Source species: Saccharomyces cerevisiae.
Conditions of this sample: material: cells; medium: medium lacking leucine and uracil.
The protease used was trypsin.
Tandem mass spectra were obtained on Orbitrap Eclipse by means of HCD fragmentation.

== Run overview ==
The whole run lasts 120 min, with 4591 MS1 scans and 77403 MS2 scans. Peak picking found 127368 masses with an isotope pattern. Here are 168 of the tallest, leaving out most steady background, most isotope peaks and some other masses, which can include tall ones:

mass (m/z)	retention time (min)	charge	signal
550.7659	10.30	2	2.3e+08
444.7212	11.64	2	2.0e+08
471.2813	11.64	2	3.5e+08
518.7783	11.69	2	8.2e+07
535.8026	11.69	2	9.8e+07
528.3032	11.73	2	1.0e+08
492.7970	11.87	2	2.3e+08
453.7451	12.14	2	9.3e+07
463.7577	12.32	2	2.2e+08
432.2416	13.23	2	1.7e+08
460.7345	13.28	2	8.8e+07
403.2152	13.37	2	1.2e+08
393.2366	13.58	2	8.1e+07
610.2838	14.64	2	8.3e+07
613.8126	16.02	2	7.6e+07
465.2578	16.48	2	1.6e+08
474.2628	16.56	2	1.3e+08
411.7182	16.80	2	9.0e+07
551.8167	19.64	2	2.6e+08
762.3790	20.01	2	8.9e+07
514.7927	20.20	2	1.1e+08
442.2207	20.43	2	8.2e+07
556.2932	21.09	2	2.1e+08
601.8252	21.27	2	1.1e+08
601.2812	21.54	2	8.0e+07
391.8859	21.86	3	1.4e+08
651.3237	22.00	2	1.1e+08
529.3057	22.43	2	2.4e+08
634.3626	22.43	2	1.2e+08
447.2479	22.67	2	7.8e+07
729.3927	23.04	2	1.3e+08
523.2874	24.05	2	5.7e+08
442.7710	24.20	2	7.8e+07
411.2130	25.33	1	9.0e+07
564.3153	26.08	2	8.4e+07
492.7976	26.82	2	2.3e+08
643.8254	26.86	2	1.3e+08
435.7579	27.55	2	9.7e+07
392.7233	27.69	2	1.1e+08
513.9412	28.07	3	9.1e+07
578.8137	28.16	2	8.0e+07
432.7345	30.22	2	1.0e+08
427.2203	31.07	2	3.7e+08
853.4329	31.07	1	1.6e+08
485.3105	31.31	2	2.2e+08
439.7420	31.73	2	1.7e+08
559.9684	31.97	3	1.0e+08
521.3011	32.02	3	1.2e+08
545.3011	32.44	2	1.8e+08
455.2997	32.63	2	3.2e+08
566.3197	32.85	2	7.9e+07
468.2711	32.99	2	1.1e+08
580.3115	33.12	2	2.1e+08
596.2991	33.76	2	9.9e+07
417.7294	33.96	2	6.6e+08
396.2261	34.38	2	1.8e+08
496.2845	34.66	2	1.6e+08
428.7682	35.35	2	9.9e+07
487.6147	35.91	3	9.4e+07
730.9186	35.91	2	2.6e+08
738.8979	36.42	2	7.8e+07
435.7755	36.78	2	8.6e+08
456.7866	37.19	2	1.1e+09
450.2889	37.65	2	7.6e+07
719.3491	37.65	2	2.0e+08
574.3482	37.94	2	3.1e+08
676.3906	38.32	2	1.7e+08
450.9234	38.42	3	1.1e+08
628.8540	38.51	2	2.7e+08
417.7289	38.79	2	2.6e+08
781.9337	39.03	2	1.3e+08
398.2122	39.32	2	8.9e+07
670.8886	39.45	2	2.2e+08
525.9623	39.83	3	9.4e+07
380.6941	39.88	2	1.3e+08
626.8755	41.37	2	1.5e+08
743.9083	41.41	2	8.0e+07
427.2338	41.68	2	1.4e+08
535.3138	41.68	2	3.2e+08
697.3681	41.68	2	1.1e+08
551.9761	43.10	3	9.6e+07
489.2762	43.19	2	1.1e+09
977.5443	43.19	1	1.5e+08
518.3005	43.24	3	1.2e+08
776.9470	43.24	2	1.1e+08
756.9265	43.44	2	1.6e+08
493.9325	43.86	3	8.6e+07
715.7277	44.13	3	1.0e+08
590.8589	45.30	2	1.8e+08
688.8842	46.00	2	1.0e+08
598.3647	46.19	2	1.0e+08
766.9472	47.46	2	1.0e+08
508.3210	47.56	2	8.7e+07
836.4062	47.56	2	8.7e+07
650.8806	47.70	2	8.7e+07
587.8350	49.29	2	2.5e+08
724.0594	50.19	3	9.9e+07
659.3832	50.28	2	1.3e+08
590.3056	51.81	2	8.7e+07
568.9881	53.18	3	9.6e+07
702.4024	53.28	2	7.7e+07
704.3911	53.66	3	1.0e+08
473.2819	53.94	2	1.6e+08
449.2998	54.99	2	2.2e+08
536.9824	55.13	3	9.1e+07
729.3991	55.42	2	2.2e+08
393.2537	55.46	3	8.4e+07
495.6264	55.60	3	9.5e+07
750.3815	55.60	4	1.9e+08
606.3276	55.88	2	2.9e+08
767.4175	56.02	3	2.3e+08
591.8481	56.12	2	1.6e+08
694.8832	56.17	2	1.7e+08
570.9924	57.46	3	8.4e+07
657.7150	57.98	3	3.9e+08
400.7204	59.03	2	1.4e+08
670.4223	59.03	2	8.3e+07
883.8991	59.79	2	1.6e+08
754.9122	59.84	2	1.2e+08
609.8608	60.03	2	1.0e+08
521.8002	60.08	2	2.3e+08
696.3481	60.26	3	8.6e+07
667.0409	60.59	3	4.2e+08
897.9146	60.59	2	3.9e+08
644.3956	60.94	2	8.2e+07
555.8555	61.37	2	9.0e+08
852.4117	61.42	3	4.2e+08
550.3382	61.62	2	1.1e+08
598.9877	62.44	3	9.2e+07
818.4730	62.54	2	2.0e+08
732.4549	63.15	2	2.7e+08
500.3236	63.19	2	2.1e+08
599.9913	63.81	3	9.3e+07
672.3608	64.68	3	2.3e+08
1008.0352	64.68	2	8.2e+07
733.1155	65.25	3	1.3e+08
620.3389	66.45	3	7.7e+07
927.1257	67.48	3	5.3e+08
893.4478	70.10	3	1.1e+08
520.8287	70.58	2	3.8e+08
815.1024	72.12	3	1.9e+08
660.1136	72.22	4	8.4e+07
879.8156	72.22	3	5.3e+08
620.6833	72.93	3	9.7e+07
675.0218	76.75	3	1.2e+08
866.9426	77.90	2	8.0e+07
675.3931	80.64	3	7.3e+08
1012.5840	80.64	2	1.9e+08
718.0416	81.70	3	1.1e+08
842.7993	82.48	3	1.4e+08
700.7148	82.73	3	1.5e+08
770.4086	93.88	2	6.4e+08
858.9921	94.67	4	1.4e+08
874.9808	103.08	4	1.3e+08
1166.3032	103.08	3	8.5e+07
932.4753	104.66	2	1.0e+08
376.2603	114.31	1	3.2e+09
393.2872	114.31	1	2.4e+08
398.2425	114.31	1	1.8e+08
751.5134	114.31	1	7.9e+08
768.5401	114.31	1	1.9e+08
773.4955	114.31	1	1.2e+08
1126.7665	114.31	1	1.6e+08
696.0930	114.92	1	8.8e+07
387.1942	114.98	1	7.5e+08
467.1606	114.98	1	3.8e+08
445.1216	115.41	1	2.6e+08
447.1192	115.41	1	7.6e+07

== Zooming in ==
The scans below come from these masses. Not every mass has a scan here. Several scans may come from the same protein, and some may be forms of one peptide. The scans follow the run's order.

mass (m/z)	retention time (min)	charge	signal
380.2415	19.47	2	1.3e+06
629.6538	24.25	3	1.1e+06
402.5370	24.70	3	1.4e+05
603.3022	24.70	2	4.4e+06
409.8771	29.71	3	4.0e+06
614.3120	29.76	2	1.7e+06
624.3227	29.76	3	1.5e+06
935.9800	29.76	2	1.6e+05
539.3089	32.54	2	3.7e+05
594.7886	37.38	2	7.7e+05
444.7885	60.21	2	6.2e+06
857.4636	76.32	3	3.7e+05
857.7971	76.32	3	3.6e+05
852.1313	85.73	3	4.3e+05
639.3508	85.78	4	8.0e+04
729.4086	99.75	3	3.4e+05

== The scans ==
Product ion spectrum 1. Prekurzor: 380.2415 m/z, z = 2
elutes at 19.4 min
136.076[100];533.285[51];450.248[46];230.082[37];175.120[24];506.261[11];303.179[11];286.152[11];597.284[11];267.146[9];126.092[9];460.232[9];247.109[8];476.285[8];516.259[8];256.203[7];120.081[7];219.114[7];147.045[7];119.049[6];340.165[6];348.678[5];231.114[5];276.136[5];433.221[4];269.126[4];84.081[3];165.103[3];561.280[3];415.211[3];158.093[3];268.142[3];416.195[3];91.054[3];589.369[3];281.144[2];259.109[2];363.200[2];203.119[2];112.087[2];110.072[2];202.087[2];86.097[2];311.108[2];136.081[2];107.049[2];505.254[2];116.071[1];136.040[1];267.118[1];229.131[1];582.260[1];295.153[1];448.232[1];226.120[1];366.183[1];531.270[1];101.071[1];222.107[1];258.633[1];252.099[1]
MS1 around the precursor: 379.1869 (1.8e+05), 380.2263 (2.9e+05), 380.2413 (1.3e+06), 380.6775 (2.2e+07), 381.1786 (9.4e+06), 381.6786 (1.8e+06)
Peaks accounted for: no assignments
Sequence: unidentified

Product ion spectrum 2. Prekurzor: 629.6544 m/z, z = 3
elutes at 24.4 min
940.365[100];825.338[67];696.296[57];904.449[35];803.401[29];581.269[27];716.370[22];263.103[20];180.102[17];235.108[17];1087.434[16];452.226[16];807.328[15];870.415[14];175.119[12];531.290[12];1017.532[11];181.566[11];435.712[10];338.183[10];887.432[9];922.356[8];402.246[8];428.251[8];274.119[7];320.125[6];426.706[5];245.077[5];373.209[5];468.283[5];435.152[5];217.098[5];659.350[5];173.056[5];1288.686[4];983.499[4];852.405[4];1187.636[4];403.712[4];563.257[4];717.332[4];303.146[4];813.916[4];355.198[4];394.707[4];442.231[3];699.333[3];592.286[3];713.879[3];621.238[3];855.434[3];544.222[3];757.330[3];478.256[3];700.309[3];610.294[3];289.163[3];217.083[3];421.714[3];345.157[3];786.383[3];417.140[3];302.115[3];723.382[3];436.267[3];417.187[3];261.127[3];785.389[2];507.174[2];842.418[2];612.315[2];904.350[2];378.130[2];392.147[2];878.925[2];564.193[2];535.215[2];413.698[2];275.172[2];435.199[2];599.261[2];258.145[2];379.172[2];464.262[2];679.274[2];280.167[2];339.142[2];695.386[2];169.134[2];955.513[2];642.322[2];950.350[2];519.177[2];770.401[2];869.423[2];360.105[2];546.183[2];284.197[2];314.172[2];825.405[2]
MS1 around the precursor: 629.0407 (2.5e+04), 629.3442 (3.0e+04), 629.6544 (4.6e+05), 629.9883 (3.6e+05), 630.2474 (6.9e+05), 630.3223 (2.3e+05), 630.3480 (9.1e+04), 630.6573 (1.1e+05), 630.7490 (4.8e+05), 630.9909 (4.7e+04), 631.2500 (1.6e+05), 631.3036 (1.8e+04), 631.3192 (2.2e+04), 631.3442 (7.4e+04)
Peaks accounted for: 904.449 -> y8+, 803.401 -> y7+, 716.370 -> y6+, 870.415 -> b7+, 175.119 -> y1+, 531.290 -> y4+, 1017.532 -> y9+, 435.712 -> b7++, 887.432 -> y15++, 402.246 -> y3+, 426.706 -> b7-H2O++, 659.350 -> y5+, 1288.686 -> y11+, 983.499 -> b8+, 852.405 -> b7-H2O+, 1187.636 -> y10+, 813.916 -> y14++, 855.434 -> y15-CH4SO++, 700.309 -> b6+, 289.163 -> y2+, 261.127 -> b2+, 785.389 -> y7-H2O+, 842.418 -> a7+, 878.925 -> y15-NH3++, 599.261 -> b5+, 339.142 -> int SNH, 642.322 -> y5-NH3+, 770.401 -> y13++
Sequence: LM(+15.99)SNHTK(+42.01)ITSGQELNR
Confidence in the match: confident, 99%

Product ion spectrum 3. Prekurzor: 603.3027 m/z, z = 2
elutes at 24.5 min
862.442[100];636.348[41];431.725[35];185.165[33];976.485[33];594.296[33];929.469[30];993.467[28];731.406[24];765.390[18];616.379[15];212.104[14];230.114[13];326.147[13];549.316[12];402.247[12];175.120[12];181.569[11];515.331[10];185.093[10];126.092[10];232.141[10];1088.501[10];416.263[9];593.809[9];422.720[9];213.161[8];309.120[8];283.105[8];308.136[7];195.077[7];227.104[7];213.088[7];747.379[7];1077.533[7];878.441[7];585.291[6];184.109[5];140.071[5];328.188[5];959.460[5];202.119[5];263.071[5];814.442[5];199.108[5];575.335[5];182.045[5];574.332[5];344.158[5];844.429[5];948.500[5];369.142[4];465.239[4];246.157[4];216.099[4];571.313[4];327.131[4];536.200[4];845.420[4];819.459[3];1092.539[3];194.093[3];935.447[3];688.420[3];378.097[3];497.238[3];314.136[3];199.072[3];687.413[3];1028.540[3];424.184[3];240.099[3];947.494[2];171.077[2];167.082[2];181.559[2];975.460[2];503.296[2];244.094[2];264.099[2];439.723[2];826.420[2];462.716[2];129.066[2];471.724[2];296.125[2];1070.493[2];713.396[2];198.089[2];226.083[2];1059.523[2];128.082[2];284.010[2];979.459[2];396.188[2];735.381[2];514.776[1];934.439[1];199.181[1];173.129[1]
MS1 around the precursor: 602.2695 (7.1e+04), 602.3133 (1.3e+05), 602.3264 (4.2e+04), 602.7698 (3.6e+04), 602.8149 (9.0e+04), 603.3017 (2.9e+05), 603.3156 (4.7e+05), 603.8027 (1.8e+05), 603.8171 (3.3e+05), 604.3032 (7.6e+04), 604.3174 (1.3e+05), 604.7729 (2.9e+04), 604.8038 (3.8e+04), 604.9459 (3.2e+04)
Peaks accounted for: 862.442 -> y7+, 636.348 -> y5+, 431.725 -> y7++, 976.485 -> y8+, 594.296 -> precursor-H2O++, 765.390 -> y6+, 212.104 -> b2-H2O+, 230.114 -> b2+, 326.147 -> b3-H2O+, 549.316 -> y4+, 402.247 -> y3+, 175.120 -> y1+, 126.092 -> K(ac)-NH3 immonium, 232.141 -> y2+, 422.720 -> y7-H2O++, 227.104 -> int PE, 213.088 -> b2-NH3+, 747.379 -> y6-H2O+, 1077.533 -> y9+, 959.460 -> y8-NH3+, 202.119 -> a2+, 199.108 -> int PE-CO, 344.158 -> b3+, 844.429 -> y7-H2O+, 216.099 -> int TN, 327.131 -> b3-NH3+, 845.420 -> y7-NH3+, 314.136 -> int PES, 424.184 -> b4-NH3+, 296.125 -> int PES-H2O, 198.089 -> int TN-H2O, 1059.523 -> y9-H2O+
Sequence: QTNPESFK(+42.01)GR
Confidence in the match: confident, 99%

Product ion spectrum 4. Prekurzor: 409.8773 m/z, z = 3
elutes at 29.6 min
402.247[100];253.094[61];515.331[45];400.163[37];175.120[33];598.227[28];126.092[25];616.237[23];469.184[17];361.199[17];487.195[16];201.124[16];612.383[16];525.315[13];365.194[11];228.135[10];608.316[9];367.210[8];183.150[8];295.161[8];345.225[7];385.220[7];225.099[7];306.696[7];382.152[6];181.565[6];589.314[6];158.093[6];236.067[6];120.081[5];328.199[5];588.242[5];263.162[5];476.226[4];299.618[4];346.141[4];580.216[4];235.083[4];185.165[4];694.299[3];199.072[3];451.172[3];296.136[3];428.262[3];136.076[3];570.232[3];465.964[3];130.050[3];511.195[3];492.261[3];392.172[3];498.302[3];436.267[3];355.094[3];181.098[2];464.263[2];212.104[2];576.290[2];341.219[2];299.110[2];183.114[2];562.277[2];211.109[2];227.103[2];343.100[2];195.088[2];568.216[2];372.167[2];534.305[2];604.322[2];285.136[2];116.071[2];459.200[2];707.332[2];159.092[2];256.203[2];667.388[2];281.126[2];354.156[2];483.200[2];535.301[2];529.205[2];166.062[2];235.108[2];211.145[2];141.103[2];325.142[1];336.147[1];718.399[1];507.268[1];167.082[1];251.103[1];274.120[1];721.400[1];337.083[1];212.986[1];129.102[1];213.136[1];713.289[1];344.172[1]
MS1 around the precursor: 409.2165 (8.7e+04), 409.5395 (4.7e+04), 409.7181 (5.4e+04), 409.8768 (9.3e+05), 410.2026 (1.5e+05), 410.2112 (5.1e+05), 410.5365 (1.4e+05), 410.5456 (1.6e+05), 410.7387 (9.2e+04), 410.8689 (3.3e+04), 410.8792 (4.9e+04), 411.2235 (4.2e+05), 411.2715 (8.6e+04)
Peaks accounted for: 402.247 -> y3+, 253.094 -> b2+, 515.331 -> y4+, 400.163 -> b3+, 175.120 -> y1+, 598.227 -> b5-H2O+, 126.092 -> K(ac)-NH3 immonium, 616.237 -> b5+, 469.184 -> b4-H2O+, 487.195 -> b4+, 612.383 -> y5+, 228.135 -> int GK(+42.01), 183.150 -> int PL-CO, 345.225 -> y2+, 385.220 -> y3-NH3+, 225.099 -> a2+, 306.696 -> y5++, 382.152 -> b3-H2O+, 158.093 -> y1-NH3+, 120.081 -> F immonium, 328.199 -> y2-NH3+, 588.242 -> a5+, 299.618 -> b5-H2O++, 235.083 -> b2-H2O+, 498.302 -> y4-NH3+, 341.219 -> int LGK(+42.01), 227.103 -> int EP, 372.167 -> a3+, 285.136 -> int HF, 459.200 -> a4+, 235.108 -> int FS, 211.145 -> int PL, 713.289 -> b6+
Sequence: DHFSEPLGK(+42.01)R
Confidence in the match: confident, 99%

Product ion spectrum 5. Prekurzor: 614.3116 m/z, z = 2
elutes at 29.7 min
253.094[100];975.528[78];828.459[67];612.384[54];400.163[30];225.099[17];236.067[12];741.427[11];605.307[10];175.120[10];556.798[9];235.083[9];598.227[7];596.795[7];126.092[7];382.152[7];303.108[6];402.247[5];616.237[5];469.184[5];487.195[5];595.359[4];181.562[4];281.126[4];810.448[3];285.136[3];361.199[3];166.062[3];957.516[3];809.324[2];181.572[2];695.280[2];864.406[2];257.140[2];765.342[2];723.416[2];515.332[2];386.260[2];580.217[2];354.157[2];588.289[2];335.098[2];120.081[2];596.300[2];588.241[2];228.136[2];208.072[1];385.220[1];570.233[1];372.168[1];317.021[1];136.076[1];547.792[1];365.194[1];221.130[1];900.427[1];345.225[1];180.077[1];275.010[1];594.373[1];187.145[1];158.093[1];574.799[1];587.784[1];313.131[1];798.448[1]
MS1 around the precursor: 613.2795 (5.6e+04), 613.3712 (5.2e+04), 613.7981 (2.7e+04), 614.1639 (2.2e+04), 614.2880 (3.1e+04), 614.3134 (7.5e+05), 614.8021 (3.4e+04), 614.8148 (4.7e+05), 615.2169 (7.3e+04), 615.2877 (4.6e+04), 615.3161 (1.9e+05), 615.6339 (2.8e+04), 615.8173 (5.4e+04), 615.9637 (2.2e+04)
The same neutral mass as scan 4, at another charge and at about the same time. The peaks in common include scan 4's b3+, b4+, b5+, y1+, y2+, y3+, y4+ and y5+.
Peaks accounted for: 253.094 -> b2+, 975.528 -> y8+, 828.459 -> y7+, 612.384 -> y5+, 400.163 -> b3+, 225.099 -> a2+, 741.427 -> y6+, 605.307 -> precursor-H2O++, 175.120 -> y1+, 556.798 -> y9++, 235.083 -> b2-H2O+, 598.227 -> b5-H2O+, 126.092 -> K(ac)-NH3 immonium, 382.152 -> b3-H2O+, 402.247 -> y3+, 616.237 -> b5+, 469.184 -> b4-H2O+, 487.195 -> b4+, 595.359 -> y5-NH3+, 810.448 -> y7-H2O+, 285.136 -> int HF, 957.516 -> y8-H2O+, 695.280 -> b6-H2O+, 257.140 -> int HF-CO, 723.416 -> y6-H2O+, 515.332 -> y4+, 120.081 -> F immonium, 588.241 -> a5+, 228.136 -> int GK(+42.01), 385.220 -> y3-NH3+, 372.168 -> a3+, 547.792 -> y9-H2O++, 345.225 -> y2+, 158.093 -> y1-NH3+
Sequence: DHFSEPLGK(+42.01)R
Confidence in the match: confident, 99%

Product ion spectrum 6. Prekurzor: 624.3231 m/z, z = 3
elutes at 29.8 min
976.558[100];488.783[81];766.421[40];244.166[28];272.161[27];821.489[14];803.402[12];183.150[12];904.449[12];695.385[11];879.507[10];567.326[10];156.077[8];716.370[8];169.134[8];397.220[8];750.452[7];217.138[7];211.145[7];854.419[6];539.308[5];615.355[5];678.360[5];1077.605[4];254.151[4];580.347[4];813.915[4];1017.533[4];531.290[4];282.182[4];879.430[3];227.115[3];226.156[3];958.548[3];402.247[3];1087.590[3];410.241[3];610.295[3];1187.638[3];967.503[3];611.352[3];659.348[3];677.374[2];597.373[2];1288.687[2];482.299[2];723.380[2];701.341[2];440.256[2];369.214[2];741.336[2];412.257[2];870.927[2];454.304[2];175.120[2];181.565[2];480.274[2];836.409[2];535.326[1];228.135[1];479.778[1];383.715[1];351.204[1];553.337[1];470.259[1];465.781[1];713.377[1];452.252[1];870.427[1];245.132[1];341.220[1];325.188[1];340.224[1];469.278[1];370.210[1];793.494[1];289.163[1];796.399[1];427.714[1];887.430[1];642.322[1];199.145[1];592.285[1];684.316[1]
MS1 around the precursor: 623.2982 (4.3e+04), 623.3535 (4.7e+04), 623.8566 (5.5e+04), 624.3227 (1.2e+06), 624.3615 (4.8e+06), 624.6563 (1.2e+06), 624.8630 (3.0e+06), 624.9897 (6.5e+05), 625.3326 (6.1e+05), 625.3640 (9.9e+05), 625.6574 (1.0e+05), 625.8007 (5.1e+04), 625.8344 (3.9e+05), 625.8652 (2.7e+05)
Compared with scan 2, this peptide measures about 15.99 Da lighter. Recurring here: that scan's y5+, y6+, y7+, y8+, y9+, y10+, y11+ and y14++. Shifted by that mass, divided by the ion's charge: that scan's b2+ to 245.132, b6+ to 684.316, b7+ to 854.419, b7++ to 427.714, b8+ to 967.503.
Peaks accounted for: 803.402 -> y7+, 904.449 -> y8+, 716.370 -> y6+, 217.138 -> a2+, 854.419 -> b7+, 813.915 -> y14++, 1017.533 -> y9+, 531.290 -> y4+, 879.430 -> y15++, 402.247 -> y3+, 1187.638 -> y10+, 967.503 -> b8+, 659.348 -> y5+, 1288.687 -> y11+, 870.927 -> y15-NH3++, 175.120 -> y1+, 836.409 -> b7-H2O+, 713.377 -> y12++, 870.427 -> y15-H2O++, 245.132 -> b2+, 289.163 -> y2+, 427.714 -> b7++, 887.430 -> y8-NH3+, 642.322 -> y5-NH3+, 684.316 -> b6+
Sequence: LMSNHTK(+42.01)ITSGQELNR
Confidence in the match: confident, 99%

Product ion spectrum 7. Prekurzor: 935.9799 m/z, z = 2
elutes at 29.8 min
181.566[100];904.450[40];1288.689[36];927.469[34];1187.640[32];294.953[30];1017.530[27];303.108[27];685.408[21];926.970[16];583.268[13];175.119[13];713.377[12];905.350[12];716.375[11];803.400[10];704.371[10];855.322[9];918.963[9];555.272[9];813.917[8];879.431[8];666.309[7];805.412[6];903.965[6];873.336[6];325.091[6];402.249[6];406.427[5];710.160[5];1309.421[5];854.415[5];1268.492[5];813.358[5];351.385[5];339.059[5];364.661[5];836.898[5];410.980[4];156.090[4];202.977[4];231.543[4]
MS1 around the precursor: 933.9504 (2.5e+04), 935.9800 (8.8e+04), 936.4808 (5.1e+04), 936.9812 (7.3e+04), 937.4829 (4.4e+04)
The same neutral mass as scan 6, at another charge and at about the same time. Shared peaks include that scan's y7+, y8+, y9+, y10+, y11+, y12++, y14++ and y15++.
Peaks accounted for: 904.450 -> y8+, 1288.689 -> y11+, 927.469 -> precursor-NH3++, 1187.640 -> y10+, 1017.530 -> y9+, 926.970 -> precursor-H2O++, 583.268 -> b5+, 175.119 -> y1+, 713.377 -> y12++, 716.375 -> y6+, 803.400 -> y7+, 704.371 -> y12-H2O++, 555.272 -> a5+, 813.917 -> y14++, 879.431 -> y15++, 666.309 -> b6-H2O+, 805.412 -> y14-NH3++, 402.249 -> y3+, 854.415 -> b7+
Sequence: LMSNHTK(+42.01)ITSGQELNR
Confidence in the match: confident, 99%

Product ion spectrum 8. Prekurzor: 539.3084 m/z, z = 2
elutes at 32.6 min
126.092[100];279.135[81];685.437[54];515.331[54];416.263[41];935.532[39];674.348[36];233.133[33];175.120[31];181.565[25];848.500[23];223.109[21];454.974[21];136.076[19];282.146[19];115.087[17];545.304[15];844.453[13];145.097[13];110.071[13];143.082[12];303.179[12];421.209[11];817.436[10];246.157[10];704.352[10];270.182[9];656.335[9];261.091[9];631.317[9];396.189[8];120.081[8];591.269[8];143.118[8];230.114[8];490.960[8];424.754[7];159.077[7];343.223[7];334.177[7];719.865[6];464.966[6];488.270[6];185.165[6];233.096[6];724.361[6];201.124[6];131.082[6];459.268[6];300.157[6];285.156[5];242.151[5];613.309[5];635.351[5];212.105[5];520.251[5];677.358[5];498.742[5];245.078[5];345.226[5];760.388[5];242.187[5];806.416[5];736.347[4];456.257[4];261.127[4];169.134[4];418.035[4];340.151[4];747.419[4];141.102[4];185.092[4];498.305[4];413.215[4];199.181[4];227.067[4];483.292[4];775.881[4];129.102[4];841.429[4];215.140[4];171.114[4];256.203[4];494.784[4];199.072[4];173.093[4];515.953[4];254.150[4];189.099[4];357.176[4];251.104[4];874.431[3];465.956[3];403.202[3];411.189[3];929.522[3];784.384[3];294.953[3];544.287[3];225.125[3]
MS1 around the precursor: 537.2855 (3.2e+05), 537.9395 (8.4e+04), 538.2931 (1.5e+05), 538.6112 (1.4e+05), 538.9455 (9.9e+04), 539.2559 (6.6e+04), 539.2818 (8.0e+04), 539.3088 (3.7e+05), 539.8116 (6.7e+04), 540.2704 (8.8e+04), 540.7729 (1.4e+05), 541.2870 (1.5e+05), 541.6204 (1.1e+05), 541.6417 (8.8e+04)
Peaks accounted for: 126.092 -> K(ac)-NH3 immonium, 685.437 -> y5+, 515.331 -> y4+, 416.263 -> y3+, 935.532 -> y7+, 175.120 -> y1+, 848.500 -> y6+, 136.076 -> Y immonium, 282.146 -> b5++, 115.087 -> a2+, 143.082 -> b2+, 303.179 -> y2+, 421.209 -> int SYK(+42.01), 143.118 -> K(ac) immonium, 230.114 -> b3+, 424.754 -> y6++, 343.223 -> y5++, 459.268 -> y7-H2O++, 212.105 -> b3-H2O+, 498.305 -> y4-NH3+, 494.784 -> y8-H2O++, 403.202 -> int SYK(+42.01)-H2O
Sequence: AASYK(+42.01)VLQR
Confidence in the match: confident, 99%

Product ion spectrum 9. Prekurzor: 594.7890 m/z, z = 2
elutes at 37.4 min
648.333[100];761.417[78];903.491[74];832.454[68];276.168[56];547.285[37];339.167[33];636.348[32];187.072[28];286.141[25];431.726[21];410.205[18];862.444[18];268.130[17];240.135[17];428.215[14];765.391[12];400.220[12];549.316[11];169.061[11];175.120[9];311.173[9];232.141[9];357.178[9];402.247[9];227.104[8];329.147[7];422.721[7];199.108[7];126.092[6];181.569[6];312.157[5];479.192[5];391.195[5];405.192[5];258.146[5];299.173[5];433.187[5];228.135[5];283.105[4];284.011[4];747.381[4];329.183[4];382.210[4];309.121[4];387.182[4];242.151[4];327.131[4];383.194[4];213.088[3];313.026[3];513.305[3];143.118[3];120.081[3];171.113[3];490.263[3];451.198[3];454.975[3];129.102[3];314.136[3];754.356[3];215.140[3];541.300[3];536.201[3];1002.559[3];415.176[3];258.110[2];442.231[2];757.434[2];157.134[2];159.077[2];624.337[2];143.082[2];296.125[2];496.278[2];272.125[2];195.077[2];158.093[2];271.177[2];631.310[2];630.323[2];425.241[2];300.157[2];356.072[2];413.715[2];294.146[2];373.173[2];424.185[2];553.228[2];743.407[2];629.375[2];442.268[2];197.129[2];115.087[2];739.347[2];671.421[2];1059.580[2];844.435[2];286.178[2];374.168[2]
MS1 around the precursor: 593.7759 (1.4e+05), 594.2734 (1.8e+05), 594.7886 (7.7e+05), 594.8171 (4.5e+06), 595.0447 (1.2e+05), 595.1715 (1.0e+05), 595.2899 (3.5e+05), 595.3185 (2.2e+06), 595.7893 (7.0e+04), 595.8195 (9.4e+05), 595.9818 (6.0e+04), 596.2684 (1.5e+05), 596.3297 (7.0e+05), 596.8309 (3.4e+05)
Relative to scan 3, this peptide measures about 17.03 Da lighter. The peaks in common include scan 3's y1+, y2+, y3+, y4+, y5+, y6+, y7+ and y7++. Moved by the same mass: that scan's b2+ to 213.088, b3+ to 327.131.
Peaks accounted for: 636.348 -> y5+, 431.726 -> y7++, 862.444 -> y7+, 765.391 -> y6+, 549.316 -> y4+, 175.120 -> y1+, 232.141 -> y2+, 402.247 -> y3+, 422.721 -> y7-H2O++, 126.092 -> K(ac)-NH3 immonium, 747.381 -> y6-H2O+, 309.121 -> b3-H2O+, 327.131 -> b3+, 213.088 -> b2+, 143.118 -> K(ac) immonium, 120.081 -> F immonium, 536.201 -> b5-NH3+, 195.077 -> b2-H2O+, 158.093 -> y1-NH3+, 424.185 -> b4+, 553.228 -> b5+, 844.435 -> y7-H2O+
Sequence: (-17.03)-QTNPESFK(+42.01)GR
Confidence in the match: confident, 99%

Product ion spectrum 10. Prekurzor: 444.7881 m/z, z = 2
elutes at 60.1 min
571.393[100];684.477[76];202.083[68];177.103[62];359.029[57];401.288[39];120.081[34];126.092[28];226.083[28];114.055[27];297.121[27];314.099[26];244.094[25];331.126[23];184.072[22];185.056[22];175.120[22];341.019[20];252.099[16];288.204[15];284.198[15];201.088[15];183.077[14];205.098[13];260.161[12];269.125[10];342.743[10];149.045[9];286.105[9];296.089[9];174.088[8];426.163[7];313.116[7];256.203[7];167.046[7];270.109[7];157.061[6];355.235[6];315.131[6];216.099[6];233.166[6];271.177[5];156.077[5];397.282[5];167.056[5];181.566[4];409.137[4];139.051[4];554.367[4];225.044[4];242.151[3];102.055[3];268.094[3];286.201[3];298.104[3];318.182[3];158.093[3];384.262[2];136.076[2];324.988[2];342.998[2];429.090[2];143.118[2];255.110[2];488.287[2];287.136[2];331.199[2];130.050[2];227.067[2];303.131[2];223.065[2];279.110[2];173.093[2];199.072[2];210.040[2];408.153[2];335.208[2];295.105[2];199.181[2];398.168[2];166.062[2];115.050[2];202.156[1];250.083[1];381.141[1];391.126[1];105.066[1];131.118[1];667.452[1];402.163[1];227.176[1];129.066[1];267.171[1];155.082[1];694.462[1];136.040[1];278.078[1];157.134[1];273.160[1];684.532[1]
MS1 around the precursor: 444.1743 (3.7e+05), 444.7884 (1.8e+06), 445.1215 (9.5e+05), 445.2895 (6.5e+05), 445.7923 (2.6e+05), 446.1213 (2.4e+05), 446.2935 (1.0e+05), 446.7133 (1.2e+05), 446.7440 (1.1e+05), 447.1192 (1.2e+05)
Peaks accounted for: 571.393 -> y4+, 684.477 -> y5+, 177.103 -> a2+, 401.288 -> y3+, 120.081 -> F immonium, 126.092 -> K(ac)-NH3 immonium, 175.120 -> y1+, 288.204 -> y2+, 205.098 -> b2+, 342.743 -> y5++, 271.177 -> y2-NH3+, 397.282 -> int IK(+42.01)I, 554.367 -> y4-NH3+, 286.201 -> y4++, 318.182 -> b3+, 158.093 -> y1-NH3+, 384.262 -> y3-NH3+, 143.118 -> K(ac) immonium, 488.287 -> b4+, 667.452 -> y5-NH3+
Sequence: GFIK(+42.01)ILR
Confidence in the match: confident, 99%

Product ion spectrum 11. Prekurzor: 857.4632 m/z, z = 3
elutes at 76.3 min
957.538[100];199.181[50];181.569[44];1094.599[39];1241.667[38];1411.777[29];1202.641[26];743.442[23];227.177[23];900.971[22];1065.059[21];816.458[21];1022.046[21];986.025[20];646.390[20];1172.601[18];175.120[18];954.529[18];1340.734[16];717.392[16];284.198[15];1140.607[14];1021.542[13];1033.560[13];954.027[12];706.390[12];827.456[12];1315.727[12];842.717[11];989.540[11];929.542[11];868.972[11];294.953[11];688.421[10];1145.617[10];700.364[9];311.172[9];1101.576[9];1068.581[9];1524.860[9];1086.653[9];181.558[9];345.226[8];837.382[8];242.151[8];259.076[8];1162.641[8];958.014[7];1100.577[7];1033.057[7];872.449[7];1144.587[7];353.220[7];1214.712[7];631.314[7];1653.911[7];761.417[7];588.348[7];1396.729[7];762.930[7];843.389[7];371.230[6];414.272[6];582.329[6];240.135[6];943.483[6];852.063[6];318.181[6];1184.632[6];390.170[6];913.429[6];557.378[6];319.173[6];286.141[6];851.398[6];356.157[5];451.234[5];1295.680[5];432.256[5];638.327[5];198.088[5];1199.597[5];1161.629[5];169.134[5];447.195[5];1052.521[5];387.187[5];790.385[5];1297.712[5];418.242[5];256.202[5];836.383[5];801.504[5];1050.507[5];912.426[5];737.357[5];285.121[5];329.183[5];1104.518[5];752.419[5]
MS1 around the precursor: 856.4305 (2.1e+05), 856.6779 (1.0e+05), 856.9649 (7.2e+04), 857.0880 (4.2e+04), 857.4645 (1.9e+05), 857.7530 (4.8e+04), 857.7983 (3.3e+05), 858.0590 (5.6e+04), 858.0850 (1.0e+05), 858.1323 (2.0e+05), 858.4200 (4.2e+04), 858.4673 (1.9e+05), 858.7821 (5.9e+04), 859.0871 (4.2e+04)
Peaks accounted for: 957.538 -> y8+, 199.181 -> a2+, 1094.599 -> y9+, 1241.667 -> y10+, 1411.777 -> y12+, 227.177 -> b2+, 900.971 -> y15++, 1065.059 -> y19++, 1022.046 -> y18++ isotope, 986.025 -> y17++, 646.390 -> y5+, 1172.601 -> y22++, 175.120 -> y1+, 954.529 -> y17-CH4SO++ isotope, 1340.734 -> y11+, 284.198 -> b3+, 1140.607 -> y22-CH4SO++, 1021.542 -> y18++, 1033.560 -> y19-CH4SO++ isotope, 954.027 -> y17-CH4SO++, 706.390 -> y12++, 827.456 -> y14++, 989.540 -> y18-CH4SO++, 868.972 -> y15-CH4SO++, 1068.581 -> y20-CH4SO++, 1524.860 -> y13+, 345.226 -> y2+, 242.151 -> int AGI, 1100.577 -> y20++, 1033.057 -> y19-CH4SO++, 353.220 -> b4-H2O+, 1653.911 -> y14+, 761.417 -> y6+, 762.930 -> y13++, 371.230 -> b4+, 582.329 -> b7-H2O+, 318.181 -> int AVF, 390.170 -> int IM(+15.99)E, 432.256 -> y3+, 447.195 -> int GIM(+15.99)E, 256.202 -> a3+, 329.183 -> int LGSA
Sequence: LLGSASAGIM(+15.99)EIAVFHPVDTISK(+42.01)R
Confidence in the match: confident, 99%

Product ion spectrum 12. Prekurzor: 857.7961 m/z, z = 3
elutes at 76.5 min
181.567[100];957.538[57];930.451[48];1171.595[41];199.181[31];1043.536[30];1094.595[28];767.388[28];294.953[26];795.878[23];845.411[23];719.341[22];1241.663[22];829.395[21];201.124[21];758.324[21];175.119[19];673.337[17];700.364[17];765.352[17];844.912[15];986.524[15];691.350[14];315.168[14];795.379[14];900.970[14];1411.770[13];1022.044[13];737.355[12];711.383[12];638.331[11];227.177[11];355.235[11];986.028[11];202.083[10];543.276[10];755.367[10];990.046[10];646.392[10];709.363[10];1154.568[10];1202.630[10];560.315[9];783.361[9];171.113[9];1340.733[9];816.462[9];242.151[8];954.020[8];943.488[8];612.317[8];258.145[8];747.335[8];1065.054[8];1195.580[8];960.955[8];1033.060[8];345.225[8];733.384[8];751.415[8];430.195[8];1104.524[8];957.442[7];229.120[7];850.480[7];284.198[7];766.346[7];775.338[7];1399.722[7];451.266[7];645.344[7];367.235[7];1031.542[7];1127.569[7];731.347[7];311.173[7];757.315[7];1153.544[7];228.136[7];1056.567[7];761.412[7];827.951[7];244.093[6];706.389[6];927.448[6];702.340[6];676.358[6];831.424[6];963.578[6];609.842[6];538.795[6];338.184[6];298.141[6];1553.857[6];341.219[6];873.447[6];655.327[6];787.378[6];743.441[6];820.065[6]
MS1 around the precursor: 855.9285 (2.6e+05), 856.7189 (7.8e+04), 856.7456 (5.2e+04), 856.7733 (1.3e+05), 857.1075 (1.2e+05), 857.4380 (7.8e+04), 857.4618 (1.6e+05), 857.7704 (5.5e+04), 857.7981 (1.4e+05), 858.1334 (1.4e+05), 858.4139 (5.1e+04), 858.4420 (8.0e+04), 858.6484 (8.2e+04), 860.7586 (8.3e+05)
Peaks accounted for: 957.538 -> y8+, 199.181 -> a2+, 1094.595 -> y9+, 1241.663 -> y10+, 175.119 -> y1+, 986.524 -> y17++ isotope, 900.970 -> y15++, 1411.770 -> y12+, 227.177 -> b2+, 986.028 -> y17++, 646.392 -> y5+, 1340.733 -> y11+, 242.151 -> int AGI, 954.020 -> y17-CH4SO++, 258.145 -> int LGS, 1065.054 -> y19++, 1033.060 -> y19-CH4SO++, 345.225 -> y2+, 284.198 -> b3+, 761.412 -> y6+, 706.389 -> y12++, 538.795 -> y9-H2O++
Sequence: LLGSASAGIM(+15.99)EIAVFHPVDTISK(+42.01)R at M+1
Confidence in the match: confident, 99%

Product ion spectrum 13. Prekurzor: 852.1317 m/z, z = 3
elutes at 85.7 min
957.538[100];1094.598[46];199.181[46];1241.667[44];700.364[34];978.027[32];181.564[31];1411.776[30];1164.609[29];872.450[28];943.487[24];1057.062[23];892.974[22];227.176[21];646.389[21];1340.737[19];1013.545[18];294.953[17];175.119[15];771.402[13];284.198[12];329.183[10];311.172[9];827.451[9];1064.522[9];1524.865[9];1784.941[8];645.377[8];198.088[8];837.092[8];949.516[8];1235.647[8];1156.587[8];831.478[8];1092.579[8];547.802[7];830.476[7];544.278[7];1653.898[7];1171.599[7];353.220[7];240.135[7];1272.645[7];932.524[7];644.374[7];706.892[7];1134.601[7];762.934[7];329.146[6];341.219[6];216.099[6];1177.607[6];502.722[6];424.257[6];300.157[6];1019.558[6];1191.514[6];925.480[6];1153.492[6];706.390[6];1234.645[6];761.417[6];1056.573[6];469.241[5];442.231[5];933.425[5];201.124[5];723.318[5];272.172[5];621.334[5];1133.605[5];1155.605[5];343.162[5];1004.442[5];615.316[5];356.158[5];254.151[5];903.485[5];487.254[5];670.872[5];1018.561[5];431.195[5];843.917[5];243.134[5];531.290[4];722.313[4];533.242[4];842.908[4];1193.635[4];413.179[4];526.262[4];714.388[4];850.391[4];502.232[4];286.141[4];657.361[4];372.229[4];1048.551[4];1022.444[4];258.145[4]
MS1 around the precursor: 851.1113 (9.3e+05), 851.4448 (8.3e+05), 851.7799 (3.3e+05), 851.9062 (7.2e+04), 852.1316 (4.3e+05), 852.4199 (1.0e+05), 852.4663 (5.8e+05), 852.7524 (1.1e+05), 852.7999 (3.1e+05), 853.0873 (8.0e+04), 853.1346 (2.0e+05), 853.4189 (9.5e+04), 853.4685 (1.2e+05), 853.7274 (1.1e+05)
Compared with scan 11, the neutral mass is about 15.99 Da lighter. Recurring here: scan 11's y10+, y11+, y12+, y12++, y13+, y13++, y14+ and y14++. Moved by the same mass, divided by the ion's charge: scan 11's y15++ to 892.974, y17++ to 978.027, y18++ to 1013.545, y19++ to 1057.062, y20++ to 1092.579.
Peaks accounted for: 957.538 -> y8+, 1094.598 -> y9+, 199.181 -> a2+, 1241.667 -> y10+, 978.027 -> y17++, 1411.776 -> y12+, 1164.609 -> y22++, 1057.062 -> y19++, 892.974 -> y15++, 227.176 -> b2+, 646.389 -> y5+, 1340.737 -> y11+, 1013.545 -> y18++, 175.119 -> y1+, 284.198 -> b3+, 329.183 -> int LGSA, 827.451 -> y14++, 1524.865 -> y13+, 1784.941 -> y15+, 198.088 -> int GSA-H2O, 949.516 -> y16++, 1092.579 -> y20++, 547.802 -> y9++, 1653.898 -> y14+, 353.220 -> b4-H2O+, 240.135 -> int SK(+42.01)-H2O, 706.892 -> y12++ isotope, 762.934 -> y13++, 216.099 -> int GSA, 424.257 -> b5-H2O+, 706.390 -> y12++, 761.417 -> y6+, 201.124 -> int IS, 621.334 -> y10++, 1155.605 -> y22-H2O++, 670.872 -> y11++, 431.195 -> int GIME, 243.134 -> int EI, 657.361 -> b8+, 1048.551 -> y19-NH3++, 258.145 -> int SK(+42.01)
Sequence: LLGSASAGIMEIAVFHPVDTISK(+42.01)R
Confidence in the match: confident, 99%

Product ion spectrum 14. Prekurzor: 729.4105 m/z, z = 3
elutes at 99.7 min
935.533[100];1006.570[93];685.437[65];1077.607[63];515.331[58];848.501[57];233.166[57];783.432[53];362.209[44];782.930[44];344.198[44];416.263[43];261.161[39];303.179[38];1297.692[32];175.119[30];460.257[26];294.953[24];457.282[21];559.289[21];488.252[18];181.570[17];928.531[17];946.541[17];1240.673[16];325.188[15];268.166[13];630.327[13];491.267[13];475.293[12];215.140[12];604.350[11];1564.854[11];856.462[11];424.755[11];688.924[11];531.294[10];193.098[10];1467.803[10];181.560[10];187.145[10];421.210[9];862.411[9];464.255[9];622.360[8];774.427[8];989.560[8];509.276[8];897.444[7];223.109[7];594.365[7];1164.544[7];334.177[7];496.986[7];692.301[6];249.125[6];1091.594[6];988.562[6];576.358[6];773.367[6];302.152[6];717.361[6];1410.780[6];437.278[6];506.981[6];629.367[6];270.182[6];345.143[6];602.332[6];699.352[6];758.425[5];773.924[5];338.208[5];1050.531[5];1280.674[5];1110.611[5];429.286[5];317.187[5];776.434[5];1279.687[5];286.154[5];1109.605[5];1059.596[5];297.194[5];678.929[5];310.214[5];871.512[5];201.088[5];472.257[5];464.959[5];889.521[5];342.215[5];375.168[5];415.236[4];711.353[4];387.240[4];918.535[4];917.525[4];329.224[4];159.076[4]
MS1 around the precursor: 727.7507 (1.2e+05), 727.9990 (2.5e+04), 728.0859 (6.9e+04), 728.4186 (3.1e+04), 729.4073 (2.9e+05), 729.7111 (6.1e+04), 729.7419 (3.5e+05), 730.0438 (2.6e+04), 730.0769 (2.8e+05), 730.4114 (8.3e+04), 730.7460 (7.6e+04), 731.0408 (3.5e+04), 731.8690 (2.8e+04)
Relative to scan 8, this peptide measures about 1108.61 Da heavier. Shared peaks include that scan's y1+, y2+, y3+, y4+, y5+, y6+, y6++ and y7+.
Peaks accounted for: 935.533 -> y7+, 1006.570 -> y8+, 685.437 -> y5+, 1077.607 -> y9+, 515.331 -> y4+, 848.501 -> y6+, 233.166 -> a2+, 783.432 -> y14++ isotope, 362.209 -> b3+, 782.930 -> y14++, 344.198 -> b3-H2O+, 416.263 -> y3+, 261.161 -> b2+, 303.179 -> y2+, 1297.692 -> y11+, 175.119 -> y1+, 457.282 -> b4-H2O+, 559.289 -> int PGLGYA, 488.252 -> int PGLGY, 928.531 -> b9-H2O+, 946.541 -> b9+, 1240.673 -> y10+, 325.188 -> int PGLG, 268.166 -> int PGL, 475.293 -> b4+, 215.140 -> int TL, 604.350 -> b5-H2O+, 1564.854 -> y14+, 856.462 -> y15++, 424.755 -> y6++, 1467.803 -> y13+, 187.145 -> int TL-CO, 421.210 -> int SYK(+42.01), 622.360 -> b5+, 774.427 -> y14-H2O++ isotope, 509.276 -> int FTLF, 594.365 -> a5+, 334.177 -> int YK(+42.01), 249.125 -> int FT, 1091.594 -> b10-H2O+, 988.562 -> y8-H2O+, 302.152 -> int FPG, 1410.780 -> y12+, 270.182 -> int K(+42.01)V, 758.425 -> b7-H2O+, 773.924 -> y14-H2O++, 1280.674 -> y11-NH3+, 1110.611 -> b10+ isotope, 776.434 -> b7+, 1279.687 -> y11-H2O+, 286.154 -> y2-NH3+, 1109.605 -> b10+, 1059.596 -> y9-H2O+, 871.512 -> b8-H2O+, 889.521 -> b8+, 415.236 -> int LFPG, 918.535 -> y7-H2O+ isotope, 917.525 -> y7-H2O+, 159.076 -> int AS
Sequence: LFTLFPGLGYAASYK(+42.01)VLQR
Confidence in the match: confident, 99%

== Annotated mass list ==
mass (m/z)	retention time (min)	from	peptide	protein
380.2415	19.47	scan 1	not assigned	-
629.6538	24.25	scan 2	LM(+15.99)SNHTK(+42.01)ITSGQELNR	GGC1
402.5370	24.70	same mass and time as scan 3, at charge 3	QTNPESFK(+42.01)GR	GGC1
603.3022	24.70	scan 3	QTNPESFK(+42.01)GR	GGC1
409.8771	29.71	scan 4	DHFSEPLGK(+42.01)R	GGC1
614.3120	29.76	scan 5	DHFSEPLGK(+42.01)R	GGC1
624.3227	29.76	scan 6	LMSNHTK(+42.01)ITSGQELNR	GGC1
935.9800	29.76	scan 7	LMSNHTK(+42.01)ITSGQELNR	GGC1
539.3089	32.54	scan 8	AASYK(+42.01)VLQR	GGC1
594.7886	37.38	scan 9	(-17.03)-QTNPESFK(+42.01)GR	GGC1
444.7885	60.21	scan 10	GFIK(+42.01)ILR	GGC1
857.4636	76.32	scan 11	LLGSASAGIM(+15.99)EIAVFHPVDTISK(+42.01)R	GGC1
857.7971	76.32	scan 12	LLGSASAGIM(+15.99)EIAVFHPVDTISK(+42.01)R at M+1	GGC1
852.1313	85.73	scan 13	LLGSASAGIMEIAVFHPVDTISK(+42.01)R	GGC1
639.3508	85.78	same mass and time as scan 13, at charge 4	LLGSASAGIMEIAVFHPVDTISK(+42.01)R	GGC1
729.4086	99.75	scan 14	LFTLFPGLGYAASYK(+42.01)VLQR	GGC1

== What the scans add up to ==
- Scans 2, 3, 4, 5, 6, 7, 8, 9, 10, 11, 12, 13 and 14: 7 peptides of Mitochondrial GTP/GDP carrier protein 1 (GGC1, P38988). These scans cover residues 14-53, 58-86 and 147-163 of its 300 residues.